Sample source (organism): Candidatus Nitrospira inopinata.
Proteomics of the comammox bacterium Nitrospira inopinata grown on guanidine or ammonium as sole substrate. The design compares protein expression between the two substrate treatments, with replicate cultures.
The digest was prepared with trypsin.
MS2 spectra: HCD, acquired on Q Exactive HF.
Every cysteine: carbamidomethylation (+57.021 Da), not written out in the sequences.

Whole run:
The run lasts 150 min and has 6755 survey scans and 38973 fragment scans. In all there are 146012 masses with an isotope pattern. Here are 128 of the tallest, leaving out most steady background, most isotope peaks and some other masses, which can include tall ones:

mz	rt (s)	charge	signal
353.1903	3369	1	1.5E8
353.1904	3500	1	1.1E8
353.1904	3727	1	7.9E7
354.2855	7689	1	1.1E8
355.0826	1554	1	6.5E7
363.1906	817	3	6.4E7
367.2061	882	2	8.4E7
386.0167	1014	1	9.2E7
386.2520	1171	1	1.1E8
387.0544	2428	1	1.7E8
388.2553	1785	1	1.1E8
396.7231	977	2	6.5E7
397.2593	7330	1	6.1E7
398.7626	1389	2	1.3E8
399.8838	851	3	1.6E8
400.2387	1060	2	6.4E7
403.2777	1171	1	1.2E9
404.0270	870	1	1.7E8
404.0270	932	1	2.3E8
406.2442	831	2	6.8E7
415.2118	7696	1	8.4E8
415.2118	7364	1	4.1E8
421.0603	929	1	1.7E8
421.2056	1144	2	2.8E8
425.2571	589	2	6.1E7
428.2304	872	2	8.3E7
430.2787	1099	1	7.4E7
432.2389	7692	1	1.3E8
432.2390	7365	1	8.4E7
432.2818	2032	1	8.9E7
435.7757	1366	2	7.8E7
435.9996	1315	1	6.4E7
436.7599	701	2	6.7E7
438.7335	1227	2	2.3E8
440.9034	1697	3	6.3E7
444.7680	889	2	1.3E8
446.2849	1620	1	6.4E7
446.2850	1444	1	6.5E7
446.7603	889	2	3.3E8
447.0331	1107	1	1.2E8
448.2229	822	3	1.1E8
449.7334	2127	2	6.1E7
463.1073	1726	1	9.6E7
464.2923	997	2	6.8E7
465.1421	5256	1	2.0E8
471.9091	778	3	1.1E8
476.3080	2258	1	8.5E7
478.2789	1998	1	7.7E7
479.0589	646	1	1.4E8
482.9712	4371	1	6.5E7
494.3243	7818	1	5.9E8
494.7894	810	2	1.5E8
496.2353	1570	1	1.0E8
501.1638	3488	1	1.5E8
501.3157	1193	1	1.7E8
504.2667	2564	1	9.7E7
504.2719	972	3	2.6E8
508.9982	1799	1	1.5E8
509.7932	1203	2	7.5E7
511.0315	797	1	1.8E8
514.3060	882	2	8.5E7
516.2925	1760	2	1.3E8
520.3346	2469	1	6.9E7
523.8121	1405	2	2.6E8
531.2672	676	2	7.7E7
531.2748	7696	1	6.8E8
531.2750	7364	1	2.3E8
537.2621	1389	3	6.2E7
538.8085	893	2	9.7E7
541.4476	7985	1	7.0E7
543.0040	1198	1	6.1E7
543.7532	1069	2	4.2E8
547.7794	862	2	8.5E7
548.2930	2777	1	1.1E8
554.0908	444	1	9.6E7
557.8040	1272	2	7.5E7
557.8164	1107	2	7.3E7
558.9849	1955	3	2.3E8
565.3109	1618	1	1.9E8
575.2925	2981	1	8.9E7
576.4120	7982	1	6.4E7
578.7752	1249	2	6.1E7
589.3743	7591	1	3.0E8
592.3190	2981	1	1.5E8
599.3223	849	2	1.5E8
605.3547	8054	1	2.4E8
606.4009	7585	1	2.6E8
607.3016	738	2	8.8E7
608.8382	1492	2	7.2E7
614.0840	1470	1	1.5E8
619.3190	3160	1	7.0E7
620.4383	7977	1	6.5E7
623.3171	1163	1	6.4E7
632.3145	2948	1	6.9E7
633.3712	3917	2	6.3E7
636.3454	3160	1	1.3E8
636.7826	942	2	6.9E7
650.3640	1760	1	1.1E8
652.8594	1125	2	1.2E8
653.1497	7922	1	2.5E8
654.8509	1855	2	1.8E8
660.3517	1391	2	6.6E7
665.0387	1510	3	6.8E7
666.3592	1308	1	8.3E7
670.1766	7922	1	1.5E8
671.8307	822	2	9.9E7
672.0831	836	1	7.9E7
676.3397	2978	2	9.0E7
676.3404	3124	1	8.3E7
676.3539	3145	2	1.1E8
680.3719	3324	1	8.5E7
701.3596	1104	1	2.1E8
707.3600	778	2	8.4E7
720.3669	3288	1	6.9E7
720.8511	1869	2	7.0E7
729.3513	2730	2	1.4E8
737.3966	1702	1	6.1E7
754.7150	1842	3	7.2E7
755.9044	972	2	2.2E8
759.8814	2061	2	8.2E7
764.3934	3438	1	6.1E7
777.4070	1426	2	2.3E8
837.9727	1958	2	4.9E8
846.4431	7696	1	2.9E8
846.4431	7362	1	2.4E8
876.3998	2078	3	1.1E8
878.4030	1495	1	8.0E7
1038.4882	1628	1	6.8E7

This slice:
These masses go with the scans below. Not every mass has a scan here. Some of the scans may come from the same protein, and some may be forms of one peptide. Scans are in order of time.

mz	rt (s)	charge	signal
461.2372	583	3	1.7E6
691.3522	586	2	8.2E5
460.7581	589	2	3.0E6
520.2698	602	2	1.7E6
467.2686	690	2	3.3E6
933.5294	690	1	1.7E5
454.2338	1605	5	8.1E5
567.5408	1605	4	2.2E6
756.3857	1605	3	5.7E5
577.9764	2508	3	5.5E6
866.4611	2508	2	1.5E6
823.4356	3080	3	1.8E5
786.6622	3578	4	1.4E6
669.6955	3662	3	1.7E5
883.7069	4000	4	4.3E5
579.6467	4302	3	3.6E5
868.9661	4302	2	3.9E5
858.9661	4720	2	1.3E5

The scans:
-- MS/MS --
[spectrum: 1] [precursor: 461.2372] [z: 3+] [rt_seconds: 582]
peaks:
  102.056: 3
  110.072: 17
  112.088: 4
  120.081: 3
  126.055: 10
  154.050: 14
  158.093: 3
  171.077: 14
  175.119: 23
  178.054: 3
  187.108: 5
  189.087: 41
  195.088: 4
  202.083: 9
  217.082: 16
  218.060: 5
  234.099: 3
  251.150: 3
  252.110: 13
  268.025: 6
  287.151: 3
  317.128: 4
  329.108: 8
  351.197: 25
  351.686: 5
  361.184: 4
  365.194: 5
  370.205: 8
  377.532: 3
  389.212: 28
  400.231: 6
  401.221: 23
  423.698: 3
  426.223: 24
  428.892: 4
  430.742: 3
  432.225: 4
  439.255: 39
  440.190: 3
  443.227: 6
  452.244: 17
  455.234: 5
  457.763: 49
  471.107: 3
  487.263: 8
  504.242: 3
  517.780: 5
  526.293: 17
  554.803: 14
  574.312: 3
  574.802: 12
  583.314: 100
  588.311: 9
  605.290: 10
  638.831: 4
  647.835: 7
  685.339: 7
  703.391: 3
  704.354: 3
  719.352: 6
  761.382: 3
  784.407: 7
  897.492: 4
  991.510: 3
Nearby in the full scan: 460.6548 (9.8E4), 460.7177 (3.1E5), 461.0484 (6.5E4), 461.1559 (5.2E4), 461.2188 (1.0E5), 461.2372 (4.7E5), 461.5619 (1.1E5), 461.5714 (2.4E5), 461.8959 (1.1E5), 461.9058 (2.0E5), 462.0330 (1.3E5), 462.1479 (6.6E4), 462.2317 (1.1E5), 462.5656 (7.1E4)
First choice: SEGGHLVNARGER
Confidence: 0.99
Peak identities: {"y11^2+": 583.314, "y8^2+": 457.763, "a2": 189.087, "y11^3+": 389.212, "y1": 175.119, "y7^2+": 401.221, "immonium H": 110.072, "y9^2+": 526.293, "b2": 217.082, "y10^2+": 554.803, "internal GGH": 252.110, "y11-NH3^2+": 574.802, "y10^3+": 370.205, "y12^2+": 647.835, "y6-NH3": 685.339, "y7-NH3": 784.407, "parent-H2O^3+": 455.234, "internal GGHL": 365.194, "y9-NH3^2+": 517.780, "y6^2+": 351.686, "immonium R-NH3": 112.088, "y12^3+": 432.225, "y12-H2O^2+": 638.831, "y8-NH3": 897.492, "y3": 361.184, "internal GH": 195.088, "immonium E": 102.056, "y1-NH3": 158.093, "y11-H2O^2+": 574.312, "internal HL": 251.150}

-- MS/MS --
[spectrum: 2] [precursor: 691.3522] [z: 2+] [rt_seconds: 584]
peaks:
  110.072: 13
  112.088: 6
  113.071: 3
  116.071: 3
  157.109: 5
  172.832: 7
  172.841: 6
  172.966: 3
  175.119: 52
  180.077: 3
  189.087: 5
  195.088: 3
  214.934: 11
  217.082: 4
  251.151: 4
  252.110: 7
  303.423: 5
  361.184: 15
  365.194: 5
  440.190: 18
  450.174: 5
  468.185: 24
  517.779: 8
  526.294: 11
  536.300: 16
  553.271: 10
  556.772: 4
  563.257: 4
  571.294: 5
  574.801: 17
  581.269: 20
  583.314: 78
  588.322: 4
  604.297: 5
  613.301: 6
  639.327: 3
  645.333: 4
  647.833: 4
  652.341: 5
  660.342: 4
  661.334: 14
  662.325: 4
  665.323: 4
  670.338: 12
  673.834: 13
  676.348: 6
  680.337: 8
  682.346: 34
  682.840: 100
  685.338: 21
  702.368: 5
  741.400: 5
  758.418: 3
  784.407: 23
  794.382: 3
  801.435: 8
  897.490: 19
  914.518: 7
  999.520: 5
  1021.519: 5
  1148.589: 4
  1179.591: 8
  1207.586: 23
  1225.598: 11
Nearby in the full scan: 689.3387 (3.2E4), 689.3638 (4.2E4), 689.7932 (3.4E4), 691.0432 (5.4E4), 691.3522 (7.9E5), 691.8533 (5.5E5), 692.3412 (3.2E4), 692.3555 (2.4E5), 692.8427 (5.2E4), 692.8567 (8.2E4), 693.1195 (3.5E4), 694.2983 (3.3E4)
Same neutral mass as scan 1, at another charge and at about the same time. Shared peaks include that scan's b2, y1, y3, y9^2+, y11^2+ and y12^2+.
First choice: SEGGHLVNARGER
Confidence: 0.99
Peak identities: {"parent-NH3^2+": 682.840, "y11^2+": 583.314, "y1": 175.119, "parent-H2O^2+": 682.346, "b5": 468.185, "y7-NH3": 784.407, "b12": 1207.586, "y6-NH3": 685.338, "b6": 581.269, "y8-NH3": 897.490, "a5": 440.190, "y11-NH3^2+": 574.801, "y3": 361.184, "immonium H": 110.072, "y9^2+": 526.294, "a6": 553.271, "a12": 1179.591, "b7": 680.337, "y9-NH3^2+": 517.779, "y7": 801.435, "internal GGH": 252.110, "y8": 914.518, "immonium R-NH3": 112.088, "b12^2+": 604.297, "a2": 189.087, "internal GGHL": 365.194, "y1-H2O": 157.109, "b10": 1021.519, "y6": 702.368, "b5-H2O": 450.174, "a7": 652.341, "y5-NH3": 571.294, "y12^2+": 647.833, "b2": 217.082, "y5": 588.322, "b6-H2O": 563.257, "b7-H2O": 662.325, "y11-NH3": 1148.589, "internal HL": 251.151, "y12-NH3^2+": 639.327, "b8": 794.382, "internal GH": 195.088}

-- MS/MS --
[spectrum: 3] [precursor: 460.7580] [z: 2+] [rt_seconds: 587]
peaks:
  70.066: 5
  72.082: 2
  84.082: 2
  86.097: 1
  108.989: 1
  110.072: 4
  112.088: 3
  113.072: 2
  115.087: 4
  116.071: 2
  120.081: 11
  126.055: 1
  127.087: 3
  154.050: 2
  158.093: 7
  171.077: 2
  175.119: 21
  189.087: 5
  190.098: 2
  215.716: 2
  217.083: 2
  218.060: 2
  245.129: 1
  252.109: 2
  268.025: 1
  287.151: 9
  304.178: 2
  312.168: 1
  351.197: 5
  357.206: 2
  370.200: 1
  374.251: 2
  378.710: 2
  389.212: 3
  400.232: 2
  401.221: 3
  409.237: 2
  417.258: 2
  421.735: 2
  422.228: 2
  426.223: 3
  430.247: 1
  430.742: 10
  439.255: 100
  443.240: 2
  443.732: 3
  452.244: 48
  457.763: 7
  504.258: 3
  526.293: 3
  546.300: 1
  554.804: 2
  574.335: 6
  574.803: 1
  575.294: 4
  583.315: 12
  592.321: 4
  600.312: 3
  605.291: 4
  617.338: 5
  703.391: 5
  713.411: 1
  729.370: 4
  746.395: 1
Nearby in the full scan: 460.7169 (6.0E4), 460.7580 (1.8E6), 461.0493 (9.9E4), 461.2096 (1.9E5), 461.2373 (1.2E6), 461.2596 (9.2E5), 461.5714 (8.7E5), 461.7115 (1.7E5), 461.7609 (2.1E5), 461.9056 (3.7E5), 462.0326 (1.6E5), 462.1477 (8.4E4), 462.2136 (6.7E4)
First choice: FRAEAK[Carbamyl]R
Confidence: 0.90
Peak identities: {"parent-NH3^2+": 452.244, "y1": 175.119, "immonium F": 120.081, "b2-NH3": 287.151, "y1-NH3": 158.093, "y5": 617.338, "b5": 575.294, "b6-NH3": 729.370, "immonium R-NH3": 112.088, "b4": 504.258, "y5-NH3": 600.312, "b2": 304.178, "y3": 417.258, "y6-NH3^2+": 378.710, "b3-H2O": 357.206, "y3-NH3": 400.232, "b6": 746.395, "y4": 546.300}

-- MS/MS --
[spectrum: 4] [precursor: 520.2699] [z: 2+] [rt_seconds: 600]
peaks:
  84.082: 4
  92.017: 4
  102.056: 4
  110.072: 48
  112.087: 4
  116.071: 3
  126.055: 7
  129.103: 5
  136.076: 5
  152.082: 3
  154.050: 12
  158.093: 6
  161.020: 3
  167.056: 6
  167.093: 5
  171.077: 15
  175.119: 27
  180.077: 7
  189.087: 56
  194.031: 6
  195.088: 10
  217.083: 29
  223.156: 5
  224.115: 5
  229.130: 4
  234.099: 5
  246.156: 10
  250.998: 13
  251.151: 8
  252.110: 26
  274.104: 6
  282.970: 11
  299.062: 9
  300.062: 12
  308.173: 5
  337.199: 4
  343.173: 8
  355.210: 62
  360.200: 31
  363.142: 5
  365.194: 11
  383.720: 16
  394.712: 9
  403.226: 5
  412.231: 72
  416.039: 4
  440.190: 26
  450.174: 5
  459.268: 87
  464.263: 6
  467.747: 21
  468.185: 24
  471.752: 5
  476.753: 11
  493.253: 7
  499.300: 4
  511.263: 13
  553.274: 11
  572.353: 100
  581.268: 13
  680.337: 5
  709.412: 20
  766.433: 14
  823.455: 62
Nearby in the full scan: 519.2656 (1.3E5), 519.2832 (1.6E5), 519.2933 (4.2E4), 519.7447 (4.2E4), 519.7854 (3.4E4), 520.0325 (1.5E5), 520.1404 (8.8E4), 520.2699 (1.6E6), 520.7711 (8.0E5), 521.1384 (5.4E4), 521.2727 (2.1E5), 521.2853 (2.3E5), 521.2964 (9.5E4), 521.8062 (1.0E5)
Against scan 1, the neutral mass is about 342.16 Da lighter. Recurring here: scan 1's b2 and y1. Shifted by that mass, divided by the ion's charge: that scan's y9^2+ to 355.210 (y6^2+ here), y10^2+ to 383.720 (y7^2+ here), y11^2+ to 412.231 (y8^2+ here), y12^2+ to 476.753 (y9^2+ here).
First choice: SEGGHLVNAR
Confidence: 0.99
Peak identities: {"y5": 572.353, "y4": 459.268, "y8^2+": 412.231, "y8": 823.455, "y6^2+": 355.210, "a2": 189.087, "immonium H": 110.072, "y3": 360.200, "b2": 217.083, "y1": 175.119, "a5": 440.190, "internal GGH": 252.110, "b5": 468.185, "y9-H2O^2+": 467.747, "y6": 709.412, "y7^2+": 383.720, "y7": 766.433, "b6": 581.268, "parent-H2O^2+": 511.263, "a6": 553.274, "y9^2+": 476.753, "internal GGHL": 365.194, "y2": 246.156, "internal GH": 195.088, "internal HL": 251.151, "y3-NH3": 343.173, "y1-NH3": 158.093, "internal HLVN": 464.263, "b3": 274.104, "b7": 680.337, "internal GHL": 308.173, "b5-H2O": 450.174, "internal HL-CO": 223.156, "internal GH-CO": 167.093, "immonium E": 102.056, "immonium R-NH3": 112.087, "y2-NH3": 229.130}

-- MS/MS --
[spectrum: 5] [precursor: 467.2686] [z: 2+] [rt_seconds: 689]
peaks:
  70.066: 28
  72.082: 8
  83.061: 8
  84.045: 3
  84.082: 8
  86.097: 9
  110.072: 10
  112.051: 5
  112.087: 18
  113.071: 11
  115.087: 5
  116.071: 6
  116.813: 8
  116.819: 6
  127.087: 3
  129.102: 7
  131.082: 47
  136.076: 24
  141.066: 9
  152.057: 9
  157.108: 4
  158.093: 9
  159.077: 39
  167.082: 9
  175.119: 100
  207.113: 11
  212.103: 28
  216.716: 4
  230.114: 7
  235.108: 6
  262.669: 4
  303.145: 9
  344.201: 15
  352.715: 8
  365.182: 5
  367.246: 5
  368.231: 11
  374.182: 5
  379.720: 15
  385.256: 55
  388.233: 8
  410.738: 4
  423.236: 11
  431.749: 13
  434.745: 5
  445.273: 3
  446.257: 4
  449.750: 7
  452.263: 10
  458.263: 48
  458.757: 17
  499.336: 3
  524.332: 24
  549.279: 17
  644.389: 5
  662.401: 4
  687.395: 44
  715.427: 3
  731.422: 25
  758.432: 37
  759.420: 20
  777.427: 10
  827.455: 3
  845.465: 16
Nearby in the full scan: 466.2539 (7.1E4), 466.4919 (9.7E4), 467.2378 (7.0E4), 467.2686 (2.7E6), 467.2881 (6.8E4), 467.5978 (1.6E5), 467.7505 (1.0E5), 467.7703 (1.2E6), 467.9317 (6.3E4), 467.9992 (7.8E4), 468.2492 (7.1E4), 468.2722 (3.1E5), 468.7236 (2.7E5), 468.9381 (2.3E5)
First choice: ASAYRPLR
Confidence: 0.99
Peak identities: {"y1": 175.119, "y3": 385.256, "parent-H2O^2+": 458.263, "a2": 131.082, "y5-NH3": 687.395, "b2": 159.077, "y6-NH3": 758.432, "immonium P": 70.066, "b3-H2O": 212.103, "a7": 731.422, "y4-NH3": 524.332, "immonium Y": 136.076, "b7": 759.420, "immonium R-NH3": 112.087, "b5": 549.279, "parent-NH3^2+": 458.757, "y7-NH3": 845.465, "y6-NH3^2+": 379.720, "y5-NH3^2+": 344.201, "y7^2+": 431.749, "internal AY-CO": 207.113, "y3-NH3": 368.231, "y7-NH3^2+": 423.236, "y1-NH3": 158.093, "b2-H2O": 141.066, "immonium L/I": 86.097, "y5^2+": 352.715, "y6^2+": 388.233, "b3": 230.114, "internal AY": 235.108, "y3-H2O": 367.246, "y1-H2O": 157.108, "y4-NH3^2+": 262.669}

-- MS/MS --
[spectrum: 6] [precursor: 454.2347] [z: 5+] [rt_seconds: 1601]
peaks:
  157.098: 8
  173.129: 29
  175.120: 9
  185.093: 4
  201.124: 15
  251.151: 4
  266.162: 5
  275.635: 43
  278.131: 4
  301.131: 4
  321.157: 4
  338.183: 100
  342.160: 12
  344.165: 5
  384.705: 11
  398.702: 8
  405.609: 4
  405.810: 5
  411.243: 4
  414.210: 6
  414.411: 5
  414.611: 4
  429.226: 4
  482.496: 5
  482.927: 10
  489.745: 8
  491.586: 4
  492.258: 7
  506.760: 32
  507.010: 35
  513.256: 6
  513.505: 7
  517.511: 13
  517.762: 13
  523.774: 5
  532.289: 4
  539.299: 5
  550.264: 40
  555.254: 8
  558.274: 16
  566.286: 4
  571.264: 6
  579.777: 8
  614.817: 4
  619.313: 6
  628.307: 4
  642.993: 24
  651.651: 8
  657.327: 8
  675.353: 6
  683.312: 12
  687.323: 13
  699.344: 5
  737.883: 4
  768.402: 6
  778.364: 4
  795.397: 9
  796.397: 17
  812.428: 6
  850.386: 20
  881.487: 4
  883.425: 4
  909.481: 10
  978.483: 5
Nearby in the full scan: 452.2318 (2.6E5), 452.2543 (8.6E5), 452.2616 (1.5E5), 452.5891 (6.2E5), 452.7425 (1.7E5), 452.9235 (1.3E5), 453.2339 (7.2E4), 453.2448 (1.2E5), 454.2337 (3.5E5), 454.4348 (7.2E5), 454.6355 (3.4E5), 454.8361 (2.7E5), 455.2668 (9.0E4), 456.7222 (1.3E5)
First choice: unassigned

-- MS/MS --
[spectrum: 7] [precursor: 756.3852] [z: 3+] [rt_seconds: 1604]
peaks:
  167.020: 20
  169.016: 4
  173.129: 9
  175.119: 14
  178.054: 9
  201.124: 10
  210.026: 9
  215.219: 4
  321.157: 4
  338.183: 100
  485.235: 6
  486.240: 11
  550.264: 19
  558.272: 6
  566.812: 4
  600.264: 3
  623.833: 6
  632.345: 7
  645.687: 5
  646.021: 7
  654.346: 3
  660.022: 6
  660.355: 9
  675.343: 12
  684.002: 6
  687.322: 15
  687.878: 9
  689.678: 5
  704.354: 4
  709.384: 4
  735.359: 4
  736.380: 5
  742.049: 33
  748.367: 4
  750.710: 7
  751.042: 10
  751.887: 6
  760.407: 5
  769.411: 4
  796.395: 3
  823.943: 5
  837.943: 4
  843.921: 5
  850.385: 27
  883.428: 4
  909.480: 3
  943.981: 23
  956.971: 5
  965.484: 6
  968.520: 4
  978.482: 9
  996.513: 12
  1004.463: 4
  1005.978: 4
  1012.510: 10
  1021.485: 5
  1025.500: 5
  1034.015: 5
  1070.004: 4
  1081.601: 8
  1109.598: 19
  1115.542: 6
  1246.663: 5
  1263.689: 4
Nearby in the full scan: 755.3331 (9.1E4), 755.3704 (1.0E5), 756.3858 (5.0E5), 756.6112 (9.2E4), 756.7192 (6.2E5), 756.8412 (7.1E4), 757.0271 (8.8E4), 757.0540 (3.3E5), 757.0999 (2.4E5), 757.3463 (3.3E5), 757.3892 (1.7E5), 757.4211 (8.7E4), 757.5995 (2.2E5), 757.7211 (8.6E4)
First choice: LSPADRDQLIHK[Carbamyl]YHPDYR
Confidence: 0.90
Peak identities: {"y2": 338.183, "y6": 850.385, "b10": 1109.598, "y4": 550.264, "y5": 687.322, "y1": 175.119, "b9": 996.513, "b2": 201.124, "parent-NH3^3+ isotope": 751.042, "a2": 173.129, "a10": 1081.601, "parent-NH3^3+": 750.710, "b16^2+": 965.484, "b11^2+": 623.833, "y16-NH3^2+": 1025.500, "y16^2+": 1034.015, "y7": 1021.485, "b11": 1246.663, "y16^3+": 689.678, "b16-NH3^2+": 956.971, "b8": 883.428, "a9": 968.520, "y7-NH3": 1004.463, "b12^2+": 709.384, "y2-NH3": 321.157}

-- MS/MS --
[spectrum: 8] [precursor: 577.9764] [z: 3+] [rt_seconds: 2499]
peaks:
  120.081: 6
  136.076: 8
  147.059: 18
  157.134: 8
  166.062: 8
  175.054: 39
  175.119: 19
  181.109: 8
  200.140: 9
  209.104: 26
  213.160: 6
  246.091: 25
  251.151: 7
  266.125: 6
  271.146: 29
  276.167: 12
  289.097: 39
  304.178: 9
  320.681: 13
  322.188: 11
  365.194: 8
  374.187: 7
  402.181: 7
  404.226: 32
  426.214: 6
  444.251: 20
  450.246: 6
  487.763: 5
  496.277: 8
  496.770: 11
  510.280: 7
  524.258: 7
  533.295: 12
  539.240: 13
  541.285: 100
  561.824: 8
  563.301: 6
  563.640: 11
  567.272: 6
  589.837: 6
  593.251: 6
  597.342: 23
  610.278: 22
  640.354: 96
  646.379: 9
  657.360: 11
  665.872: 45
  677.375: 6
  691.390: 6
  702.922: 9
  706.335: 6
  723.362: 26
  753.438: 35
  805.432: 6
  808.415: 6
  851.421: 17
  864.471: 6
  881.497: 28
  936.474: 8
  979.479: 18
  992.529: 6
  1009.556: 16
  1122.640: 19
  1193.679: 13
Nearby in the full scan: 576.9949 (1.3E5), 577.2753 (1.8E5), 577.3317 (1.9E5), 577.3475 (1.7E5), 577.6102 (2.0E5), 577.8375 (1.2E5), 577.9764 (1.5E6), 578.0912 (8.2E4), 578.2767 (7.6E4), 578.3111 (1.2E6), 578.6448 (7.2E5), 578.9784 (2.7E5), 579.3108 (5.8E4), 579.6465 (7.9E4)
First choice: [Carbamyl]-MNIHALQQIVHQTR
Confidence: 0.90
Peak identities: {"y4": 541.285, "y5": 640.354, "y11^2+": 665.872, "b2": 289.097, "b1": 175.054, "y6": 753.438, "y3": 404.226, "y4^2+": 271.146, "y7": 881.497, "b6": 723.362, "internal HA": 209.104, "y10^2+": 597.342, "b5": 610.278, "y11^3+": 444.251, "y9": 1122.640, "y1": 175.119, "a1": 147.059, "b8": 979.479, "b7": 851.421, "y8": 1009.556, "b4": 539.240, "y10": 1193.679, "y5^2+": 320.681, "y2": 276.167, "y8-NH3^2+": 496.770, "internal IHA": 322.188, "y11-NH3^2+": 657.360, "internal HA-CO": 181.109, "y9^2+": 561.824, "internal NIH": 365.194, "y8-H2O^2+": 496.277, "y4-NH3": 524.258, "b3": 402.181, "a3": 374.187, "internal IH": 251.151, "internal HALQ": 450.246, "y8-NH3": 992.529, "b7^2+": 426.214, "internal HQ": 266.125, "y7-NH3": 864.471, "b5-NH3": 593.251, "b6-NH3": 706.335, "internal IV": 213.160}

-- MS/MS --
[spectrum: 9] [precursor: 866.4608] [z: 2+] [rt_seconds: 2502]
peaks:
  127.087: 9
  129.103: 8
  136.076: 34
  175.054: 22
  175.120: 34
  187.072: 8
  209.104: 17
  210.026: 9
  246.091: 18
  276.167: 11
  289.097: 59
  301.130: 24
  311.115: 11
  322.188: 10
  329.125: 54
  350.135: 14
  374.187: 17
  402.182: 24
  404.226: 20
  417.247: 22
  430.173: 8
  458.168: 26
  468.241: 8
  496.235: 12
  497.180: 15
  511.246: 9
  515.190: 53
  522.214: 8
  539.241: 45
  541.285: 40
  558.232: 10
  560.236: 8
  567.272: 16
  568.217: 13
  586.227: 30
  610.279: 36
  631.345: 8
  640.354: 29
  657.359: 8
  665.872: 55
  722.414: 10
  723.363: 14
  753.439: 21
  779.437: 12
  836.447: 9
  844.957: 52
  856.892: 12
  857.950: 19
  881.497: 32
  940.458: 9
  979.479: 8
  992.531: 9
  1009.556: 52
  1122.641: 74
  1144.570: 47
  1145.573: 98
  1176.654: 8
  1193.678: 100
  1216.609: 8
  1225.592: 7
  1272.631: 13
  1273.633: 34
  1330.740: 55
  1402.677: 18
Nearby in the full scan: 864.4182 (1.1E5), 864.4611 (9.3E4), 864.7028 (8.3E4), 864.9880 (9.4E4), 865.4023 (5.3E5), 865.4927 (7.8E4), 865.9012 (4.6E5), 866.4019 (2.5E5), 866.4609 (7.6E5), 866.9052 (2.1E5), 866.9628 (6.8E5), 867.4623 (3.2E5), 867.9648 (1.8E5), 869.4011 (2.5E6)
Same neutral mass as scan 8, in a different charge state and at about the same time. Shared peaks include that scan's y4, y5, y6, y7, y8, y9, y10 and y11^2+.
First choice: [Carbamyl]-MNIHALQQIVHQTR
Confidence: 0.90
Peak identities: {"y10": 1193.678, "y9": 1122.641, "b2": 289.097, "y11^2+": 665.872, "y11": 1330.740, "y8": 1009.556, "b4": 539.241, "y4": 541.285, "b5": 610.279, "y1": 175.120, "y7": 881.497, "y5": 640.354, "b3": 402.182, "b1": 175.054, "y6": 753.439, "y3": 404.226, "parent-NH3^2+": 857.950, "internal HA": 209.104, "a3": 374.187, "b6": 723.363, "y13^2+": 779.437, "y2": 276.167, "y12^2+": 722.414, "internal IHA": 322.188, "a4": 511.246, "y8-NH3": 992.531, "y10-NH3": 1176.654, "y11-NH3^2+": 657.359, "b8": 979.479, "b4-NH3": 522.214}

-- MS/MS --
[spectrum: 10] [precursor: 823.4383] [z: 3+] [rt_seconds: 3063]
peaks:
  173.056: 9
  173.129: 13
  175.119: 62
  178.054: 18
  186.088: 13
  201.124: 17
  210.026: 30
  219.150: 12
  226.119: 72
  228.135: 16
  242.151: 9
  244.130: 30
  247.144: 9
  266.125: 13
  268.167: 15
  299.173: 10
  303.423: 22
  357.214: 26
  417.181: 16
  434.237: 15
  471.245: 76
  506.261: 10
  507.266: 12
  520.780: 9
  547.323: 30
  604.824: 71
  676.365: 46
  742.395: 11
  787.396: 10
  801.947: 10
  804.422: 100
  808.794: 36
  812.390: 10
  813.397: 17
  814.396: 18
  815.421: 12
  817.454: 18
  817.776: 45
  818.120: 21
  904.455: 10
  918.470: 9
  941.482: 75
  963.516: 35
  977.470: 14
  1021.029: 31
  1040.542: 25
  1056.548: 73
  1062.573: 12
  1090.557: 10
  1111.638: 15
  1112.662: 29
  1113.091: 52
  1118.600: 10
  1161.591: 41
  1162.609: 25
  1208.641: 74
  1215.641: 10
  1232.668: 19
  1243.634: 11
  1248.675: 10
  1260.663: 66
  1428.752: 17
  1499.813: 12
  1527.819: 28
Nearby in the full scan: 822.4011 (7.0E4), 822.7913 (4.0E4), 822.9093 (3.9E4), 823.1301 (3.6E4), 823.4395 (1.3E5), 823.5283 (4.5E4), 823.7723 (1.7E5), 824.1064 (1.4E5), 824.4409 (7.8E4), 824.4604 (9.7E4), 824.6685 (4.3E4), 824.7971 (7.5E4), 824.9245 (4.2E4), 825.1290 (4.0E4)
First choice: [Carbamyl]-TVLADYDRLAVPAVHQELSTAR
Confidence: 0.80
Peak identities: {"y7": 804.422, "y8^2+": 471.245, "y8": 941.482, "y11": 1208.641, "y19^2+": 1056.548, "b2-H2O": 226.119, "y11^2+": 604.824, "b11": 1260.663, "y1": 175.119, "y20^2+": 1113.091, "y6": 676.365, "b10": 1161.591, "y17^2+": 963.516, "y18^2+": 1021.029, "b2": 244.130, "y5": 547.323, "b14": 1527.819, "b3": 357.214, "y9": 1040.542, "a11": 1232.668, "b13": 1428.752, "internal LS": 201.124, "internal AVP": 268.167, "y4": 434.237, "b8": 977.470, "internal LS-CO": 173.129, "internal HQ": 266.125, "y20^3+": 742.395, "b11-NH3": 1243.634, "b9": 1090.557, "y7-NH3": 787.396, "y9^2+": 520.780}

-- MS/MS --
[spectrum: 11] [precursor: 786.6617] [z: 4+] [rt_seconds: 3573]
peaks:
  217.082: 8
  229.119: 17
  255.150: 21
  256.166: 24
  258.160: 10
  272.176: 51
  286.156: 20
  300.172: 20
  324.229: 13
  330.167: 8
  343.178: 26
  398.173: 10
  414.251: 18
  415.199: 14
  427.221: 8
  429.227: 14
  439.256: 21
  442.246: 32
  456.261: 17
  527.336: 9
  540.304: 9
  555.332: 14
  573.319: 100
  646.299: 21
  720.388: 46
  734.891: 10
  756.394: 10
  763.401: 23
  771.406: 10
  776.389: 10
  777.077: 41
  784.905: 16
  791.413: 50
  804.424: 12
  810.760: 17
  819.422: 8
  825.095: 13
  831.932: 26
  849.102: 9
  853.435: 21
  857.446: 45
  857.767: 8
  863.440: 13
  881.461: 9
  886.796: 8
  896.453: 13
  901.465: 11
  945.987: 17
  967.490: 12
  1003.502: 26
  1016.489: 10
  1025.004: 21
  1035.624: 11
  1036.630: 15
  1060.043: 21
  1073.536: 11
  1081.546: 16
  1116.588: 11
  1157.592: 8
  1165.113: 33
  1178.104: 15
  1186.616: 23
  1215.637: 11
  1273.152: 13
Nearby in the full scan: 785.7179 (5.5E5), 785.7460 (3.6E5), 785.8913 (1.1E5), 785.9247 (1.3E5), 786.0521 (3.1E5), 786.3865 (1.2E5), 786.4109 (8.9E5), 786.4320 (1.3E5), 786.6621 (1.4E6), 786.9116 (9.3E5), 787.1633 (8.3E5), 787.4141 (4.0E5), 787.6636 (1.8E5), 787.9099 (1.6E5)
First choice: no reliable match

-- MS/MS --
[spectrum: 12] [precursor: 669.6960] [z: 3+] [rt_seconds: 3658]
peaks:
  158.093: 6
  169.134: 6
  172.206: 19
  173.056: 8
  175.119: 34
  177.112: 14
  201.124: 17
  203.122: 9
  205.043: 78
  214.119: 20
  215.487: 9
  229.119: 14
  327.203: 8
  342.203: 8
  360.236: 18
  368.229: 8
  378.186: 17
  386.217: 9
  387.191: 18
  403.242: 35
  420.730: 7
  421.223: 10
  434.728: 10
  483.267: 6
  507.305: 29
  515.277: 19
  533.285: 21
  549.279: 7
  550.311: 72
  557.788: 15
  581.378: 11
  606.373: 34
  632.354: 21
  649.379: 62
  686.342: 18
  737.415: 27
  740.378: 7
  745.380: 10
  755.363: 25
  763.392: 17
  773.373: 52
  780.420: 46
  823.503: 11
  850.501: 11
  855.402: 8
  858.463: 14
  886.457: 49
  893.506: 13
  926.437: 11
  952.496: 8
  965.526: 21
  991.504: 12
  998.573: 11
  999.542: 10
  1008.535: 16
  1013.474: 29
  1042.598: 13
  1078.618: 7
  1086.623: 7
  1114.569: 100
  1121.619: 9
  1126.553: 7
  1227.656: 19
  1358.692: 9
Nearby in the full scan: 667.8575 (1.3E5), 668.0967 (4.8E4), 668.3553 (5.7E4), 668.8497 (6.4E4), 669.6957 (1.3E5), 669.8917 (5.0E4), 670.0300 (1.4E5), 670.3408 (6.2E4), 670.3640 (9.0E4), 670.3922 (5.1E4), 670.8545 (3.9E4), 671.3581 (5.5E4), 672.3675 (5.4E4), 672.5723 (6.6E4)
First choice: NRLMGNSLLDLMVFGK[Carbamyl]R
Confidence: 0.90
Peak identities: {"b10": 1114.569, "y4": 550.311, "y5": 649.379, "b7": 773.373, "b8": 886.457, "y6": 780.420, "y3": 403.242, "y1": 175.119, "b7-H2O": 755.363, "y5-NH3": 632.354, "y4-NH3": 533.285, "b4": 515.277, "b11": 1227.656, "b7^2+": 387.191, "b6": 686.342, "internal SL": 201.124, "b7-H2O^2+": 378.186, "y6-NH3": 763.392, "y8": 1008.535, "b10^2+": 557.788, "internal LD": 229.119, "a8": 858.463, "y7": 893.506, "y8-NH3": 991.504, "b8-H2O^2+": 434.728, "a7": 745.380, "b9": 999.542, "y3-NH3": 386.217, "b12": 1358.692, "y9": 1121.619, "internal LLD": 342.203, "b10-NH3^2+": 549.279, "y1-NH3": 158.093}

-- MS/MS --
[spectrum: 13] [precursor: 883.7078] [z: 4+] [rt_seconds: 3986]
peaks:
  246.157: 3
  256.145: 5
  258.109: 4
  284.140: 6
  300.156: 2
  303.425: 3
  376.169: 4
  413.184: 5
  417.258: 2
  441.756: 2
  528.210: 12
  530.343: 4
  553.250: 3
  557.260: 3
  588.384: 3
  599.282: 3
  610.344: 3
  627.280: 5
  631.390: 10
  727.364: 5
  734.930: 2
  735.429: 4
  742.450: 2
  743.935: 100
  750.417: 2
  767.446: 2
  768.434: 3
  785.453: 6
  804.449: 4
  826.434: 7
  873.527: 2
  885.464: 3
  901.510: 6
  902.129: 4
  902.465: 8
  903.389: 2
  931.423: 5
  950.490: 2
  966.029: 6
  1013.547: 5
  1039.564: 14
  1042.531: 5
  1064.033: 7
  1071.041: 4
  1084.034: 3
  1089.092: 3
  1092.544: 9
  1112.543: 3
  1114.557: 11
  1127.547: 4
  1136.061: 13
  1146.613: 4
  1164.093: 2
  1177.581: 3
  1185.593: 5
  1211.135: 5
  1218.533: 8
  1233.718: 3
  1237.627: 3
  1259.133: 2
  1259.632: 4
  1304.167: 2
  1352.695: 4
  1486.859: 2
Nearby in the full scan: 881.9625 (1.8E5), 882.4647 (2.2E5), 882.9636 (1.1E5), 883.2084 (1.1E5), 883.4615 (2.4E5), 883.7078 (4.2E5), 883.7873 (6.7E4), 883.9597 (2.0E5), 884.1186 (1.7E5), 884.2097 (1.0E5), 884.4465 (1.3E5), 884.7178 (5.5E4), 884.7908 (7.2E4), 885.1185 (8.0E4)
First choice: VAEQELGVPWEDVFESIDPRPLAAGTIAQVHR with an M+2 precursor
Confidence: 0.90
Peak identities: {"y14^2+": 743.935, "y19^2+": 1039.564, "internal PWED": 528.210, "b10-NH3": 1092.544, "y24^3+ isotope": 902.465, "b8": 826.434, "internal PW": 284.140, "y18^2+": 966.029, "y17^2+": 901.510, "y22^2+": 1211.135, "internal PWEDV": 627.280, "internal PW-CO": 256.145, "internal PWE": 413.184, "b7": 727.364, "y21^2+": 1146.613, "internal EQ": 258.109, "y24^3+": 902.129, "y14-NH3^2+": 735.429, "y24^2+": 1352.695, "y12": 1233.718, "b5": 557.260, "y20^2+": 1089.092, "y5": 610.344, "b3": 300.156, "y14-H2O^2+": 734.930, "y23^2+": 1304.167, "y14": 1486.859}

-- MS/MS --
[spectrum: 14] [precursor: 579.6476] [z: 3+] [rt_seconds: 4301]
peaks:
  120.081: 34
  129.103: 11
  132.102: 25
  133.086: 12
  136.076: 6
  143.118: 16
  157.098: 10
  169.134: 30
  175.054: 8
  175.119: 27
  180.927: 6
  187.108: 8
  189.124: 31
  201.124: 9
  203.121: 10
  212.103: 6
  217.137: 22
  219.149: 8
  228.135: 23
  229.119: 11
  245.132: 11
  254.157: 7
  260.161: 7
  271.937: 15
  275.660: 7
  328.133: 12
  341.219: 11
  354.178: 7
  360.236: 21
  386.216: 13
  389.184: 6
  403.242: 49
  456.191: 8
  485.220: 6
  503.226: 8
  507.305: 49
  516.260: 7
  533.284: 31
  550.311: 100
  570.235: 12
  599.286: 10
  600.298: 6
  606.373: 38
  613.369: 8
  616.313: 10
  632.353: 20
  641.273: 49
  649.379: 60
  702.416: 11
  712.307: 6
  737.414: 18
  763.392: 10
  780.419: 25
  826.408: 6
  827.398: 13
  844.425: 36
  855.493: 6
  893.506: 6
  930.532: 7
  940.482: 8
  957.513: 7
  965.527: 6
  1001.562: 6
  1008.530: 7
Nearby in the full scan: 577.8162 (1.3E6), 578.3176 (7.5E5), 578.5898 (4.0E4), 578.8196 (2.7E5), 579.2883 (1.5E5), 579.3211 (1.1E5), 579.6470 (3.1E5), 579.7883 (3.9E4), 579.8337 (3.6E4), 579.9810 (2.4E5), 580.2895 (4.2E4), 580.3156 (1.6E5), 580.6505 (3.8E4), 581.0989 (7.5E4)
Against scan 12, this peptide measures about 270.15 Da lighter. Shared peaks include that scan's y1, y3, y4, y5, y6, y7 and y8. Moved by the same mass: that scan's b4 to 245.132 (b2 here), b7 to 503.226 (b5 here), b8 to 616.313 (b6 here), b10 to 844.425 (b8 here), b11 to 957.513 (b9 here).
First choice: LMGNSLLDLMVFGK[Carbamyl]R
Confidence: 0.90
Peak identities: {"y4": 550.311, "y5": 649.379, "y3": 403.242, "b8": 844.425, "immonium F": 120.081, "y4-NH3": 533.284, "y1": 175.119, "y6": 780.419, "a2": 217.137, "y5-NH3": 632.353, "y3-NH3": 386.216, "b8-NH3": 827.398, "internal LD": 229.119, "b2": 245.132, "b6": 616.313, "y6-NH3": 763.392, "b6-NH3": 599.286, "internal SL": 201.124, "b9-NH3": 940.482, "b5": 503.226, "b9": 957.513, "y8": 1008.530, "y4^2+": 275.660, "y7": 893.506, "b5-H2O": 485.220, "b8-H2O": 826.408}

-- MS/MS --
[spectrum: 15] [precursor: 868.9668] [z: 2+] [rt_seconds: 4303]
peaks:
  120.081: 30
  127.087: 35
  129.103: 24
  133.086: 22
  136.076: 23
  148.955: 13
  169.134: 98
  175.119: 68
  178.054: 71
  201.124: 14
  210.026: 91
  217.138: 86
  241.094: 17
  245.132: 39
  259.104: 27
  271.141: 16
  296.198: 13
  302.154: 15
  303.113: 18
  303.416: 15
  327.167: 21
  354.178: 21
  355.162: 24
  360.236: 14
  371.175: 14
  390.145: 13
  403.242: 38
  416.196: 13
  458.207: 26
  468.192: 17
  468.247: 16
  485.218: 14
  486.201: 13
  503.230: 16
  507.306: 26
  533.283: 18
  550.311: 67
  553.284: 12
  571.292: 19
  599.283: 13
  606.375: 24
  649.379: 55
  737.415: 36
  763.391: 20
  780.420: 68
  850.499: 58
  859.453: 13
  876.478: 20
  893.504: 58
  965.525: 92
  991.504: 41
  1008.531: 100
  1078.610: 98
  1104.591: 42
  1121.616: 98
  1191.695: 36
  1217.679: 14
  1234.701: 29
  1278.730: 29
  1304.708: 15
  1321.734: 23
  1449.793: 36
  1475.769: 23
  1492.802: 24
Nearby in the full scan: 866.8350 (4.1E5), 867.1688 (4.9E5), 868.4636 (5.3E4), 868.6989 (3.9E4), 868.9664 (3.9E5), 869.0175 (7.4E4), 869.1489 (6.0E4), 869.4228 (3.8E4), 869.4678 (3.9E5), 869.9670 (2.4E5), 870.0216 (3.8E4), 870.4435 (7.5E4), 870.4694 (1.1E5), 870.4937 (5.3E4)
The same neutral mass as scan 14, at another charge and at about the same time. Recurring here: that scan's b5, y1, y3, y4, y5, y6, y7 and y8.
First choice: LMGNSLLDLMVFGK[Carbamyl]R
Confidence: 0.90
Peak identities: {"y8": 1008.531, "y9": 1121.616, "a2": 217.138, "y1": 175.119, "y6": 780.420, "y4": 550.311, "y7": 893.504, "y5": 649.379, "y9-NH3": 1104.591, "y8-NH3": 991.504, "b2": 245.132, "y3": 403.242, "immonium F": 120.081, "y10": 1234.701, "internal GNS": 259.104, "y13": 1492.802, "y13-NH3": 1475.769, "y11": 1321.734, "y7-NH3": 876.478, "y6-NH3": 763.391, "internal MGN": 303.113, "y4-NH3": 533.283, "internal GNS-H2O": 241.094, "b5": 503.230, "b3": 302.154, "y11-NH3": 1304.708, "b5-H2O": 485.218, "y10-NH3": 1217.679, "internal SL": 201.124, "b5-NH3": 486.201, "b4": 416.196, "internal MGNS": 390.145, "b6-NH3": 599.283}

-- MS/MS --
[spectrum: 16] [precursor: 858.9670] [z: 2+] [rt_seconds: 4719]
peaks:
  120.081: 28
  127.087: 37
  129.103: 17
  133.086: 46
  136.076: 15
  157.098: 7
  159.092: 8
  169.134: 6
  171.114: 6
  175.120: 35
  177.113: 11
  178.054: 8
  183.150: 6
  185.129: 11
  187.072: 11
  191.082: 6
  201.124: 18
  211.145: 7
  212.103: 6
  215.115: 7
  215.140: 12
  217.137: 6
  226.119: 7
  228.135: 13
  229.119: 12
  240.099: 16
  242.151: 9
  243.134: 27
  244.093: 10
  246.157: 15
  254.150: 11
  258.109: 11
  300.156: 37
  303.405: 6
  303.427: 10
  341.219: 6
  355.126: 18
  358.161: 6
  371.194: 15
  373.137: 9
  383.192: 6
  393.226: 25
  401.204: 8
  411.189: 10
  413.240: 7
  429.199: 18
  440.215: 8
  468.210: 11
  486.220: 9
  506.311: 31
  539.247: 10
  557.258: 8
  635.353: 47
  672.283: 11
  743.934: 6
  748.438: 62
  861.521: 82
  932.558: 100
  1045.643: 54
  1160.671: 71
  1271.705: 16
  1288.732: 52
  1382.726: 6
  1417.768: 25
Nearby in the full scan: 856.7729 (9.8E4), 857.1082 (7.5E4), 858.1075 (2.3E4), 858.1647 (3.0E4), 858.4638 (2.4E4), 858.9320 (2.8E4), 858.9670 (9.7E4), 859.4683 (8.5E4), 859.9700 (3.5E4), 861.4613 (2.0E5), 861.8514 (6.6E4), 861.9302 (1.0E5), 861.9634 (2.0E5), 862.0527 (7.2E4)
First choice: ADIEQDLALLEIFAR
Confidence: 0.99
Peak identities: {"y8": 932.558, "y7": 861.521, "y10": 1160.671, "y6": 748.438, "y9": 1045.643, "y11": 1288.732, "y5": 635.353, "b3": 300.156, "y1": 175.120, "y4": 506.311, "immonium F": 120.081, "internal IE": 243.134, "y3": 393.226, "y12": 1417.768, "b4": 429.199, "internal EQD-H2O": 355.126, "internal DI-CO": 201.124, "y11-NH3": 1271.705, "internal EQ-H2O": 240.099, "y2": 246.157, "internal IEQ": 371.194, "internal DI": 229.119, "internal IE-CO": 215.140, "b6": 672.283, "internal LA": 185.129, "b2": 187.072, "internal EQ": 258.109, "b5-H2O": 539.247, "b4-H2O": 411.189, "internal QD": 244.093, "internal DIEQ": 486.220, "internal EQD": 373.137, "a4": 401.204, "b5": 557.258, "internal DLAL": 413.240, "internal DIE": 358.161}

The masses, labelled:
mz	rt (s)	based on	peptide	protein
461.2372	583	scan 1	SEGGHLVNARGER	sdhA or nadB
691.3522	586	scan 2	SEGGHLVNARGER	sdhA or nadB
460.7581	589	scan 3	FRAEAK[Carbamyl]R	sdhA or nadB
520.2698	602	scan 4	SEGGHLVNAR	sdhA or nadB
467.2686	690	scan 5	ASAYRPLR	sdhA or nadB
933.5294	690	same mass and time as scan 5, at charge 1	ASAYRPLR	sdhA or nadB
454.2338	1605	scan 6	unassigned	-
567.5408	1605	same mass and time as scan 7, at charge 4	LSPADRDQLIHK[Carbamyl]YHPDYR	sdhA or nadB
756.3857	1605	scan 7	LSPADRDQLIHK[Carbamyl]YHPDYR	sdhA or nadB
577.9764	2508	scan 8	[Carbamyl]-MNIHALQQIVHQTR	sdhA or nadB
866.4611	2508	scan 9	[Carbamyl]-MNIHALQQIVHQTR	sdhA or nadB
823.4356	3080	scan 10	[Carbamyl]-TVLADYDRLAVPAVHQELSTAR (uncertain)	Universal stress protein (Usp):ABC1 family (A0A0S4KSM6), if the peptide is right
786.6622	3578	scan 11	unassigned	-
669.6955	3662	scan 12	NRLMGNSLLDLMVFGK[Carbamyl]R	sdhA or nadB
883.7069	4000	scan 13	VAEQELGVPWEDVFESIDPRPLAAGTIAQVHR with an M+2 precursor	Universal stress protein (Usp):ABC1 family (A0A0S4KSM6)
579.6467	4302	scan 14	LMGNSLLDLMVFGK[Carbamyl]R	sdhA or nadB
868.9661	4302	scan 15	LMGNSLLDLMVFGK[Carbamyl]R	sdhA or nadB
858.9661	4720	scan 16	ADIEQDLALLEIFAR	Universal stress protein (Usp):ABC1 family (A0A0S4KSM6)

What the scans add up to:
- Scans 1, 2, 3, 4, 5, 7, 8, 9, 12, 14 and 15: 8 peptides of Succinate dehydrogenase/fumarate reductase, flavoprotein subunit or L-aspartate oxidase (sdhA or nadB, A0A0S4KN65, Candidatus Nitrospira). These scans cover residues 1-14, 25-50, 334-346, 459-475 and 500-506 of its 527 residues.
- Scans 13 and 16: 2 peptides of Universal stress protein (Usp):ABC1 family (NITINOP_1211, A0A0S4KSM6, Candidatus Nitrospira). These scans cover residues 249-280 and 300-314 of its 681 residues. Scan 10 may belong here too.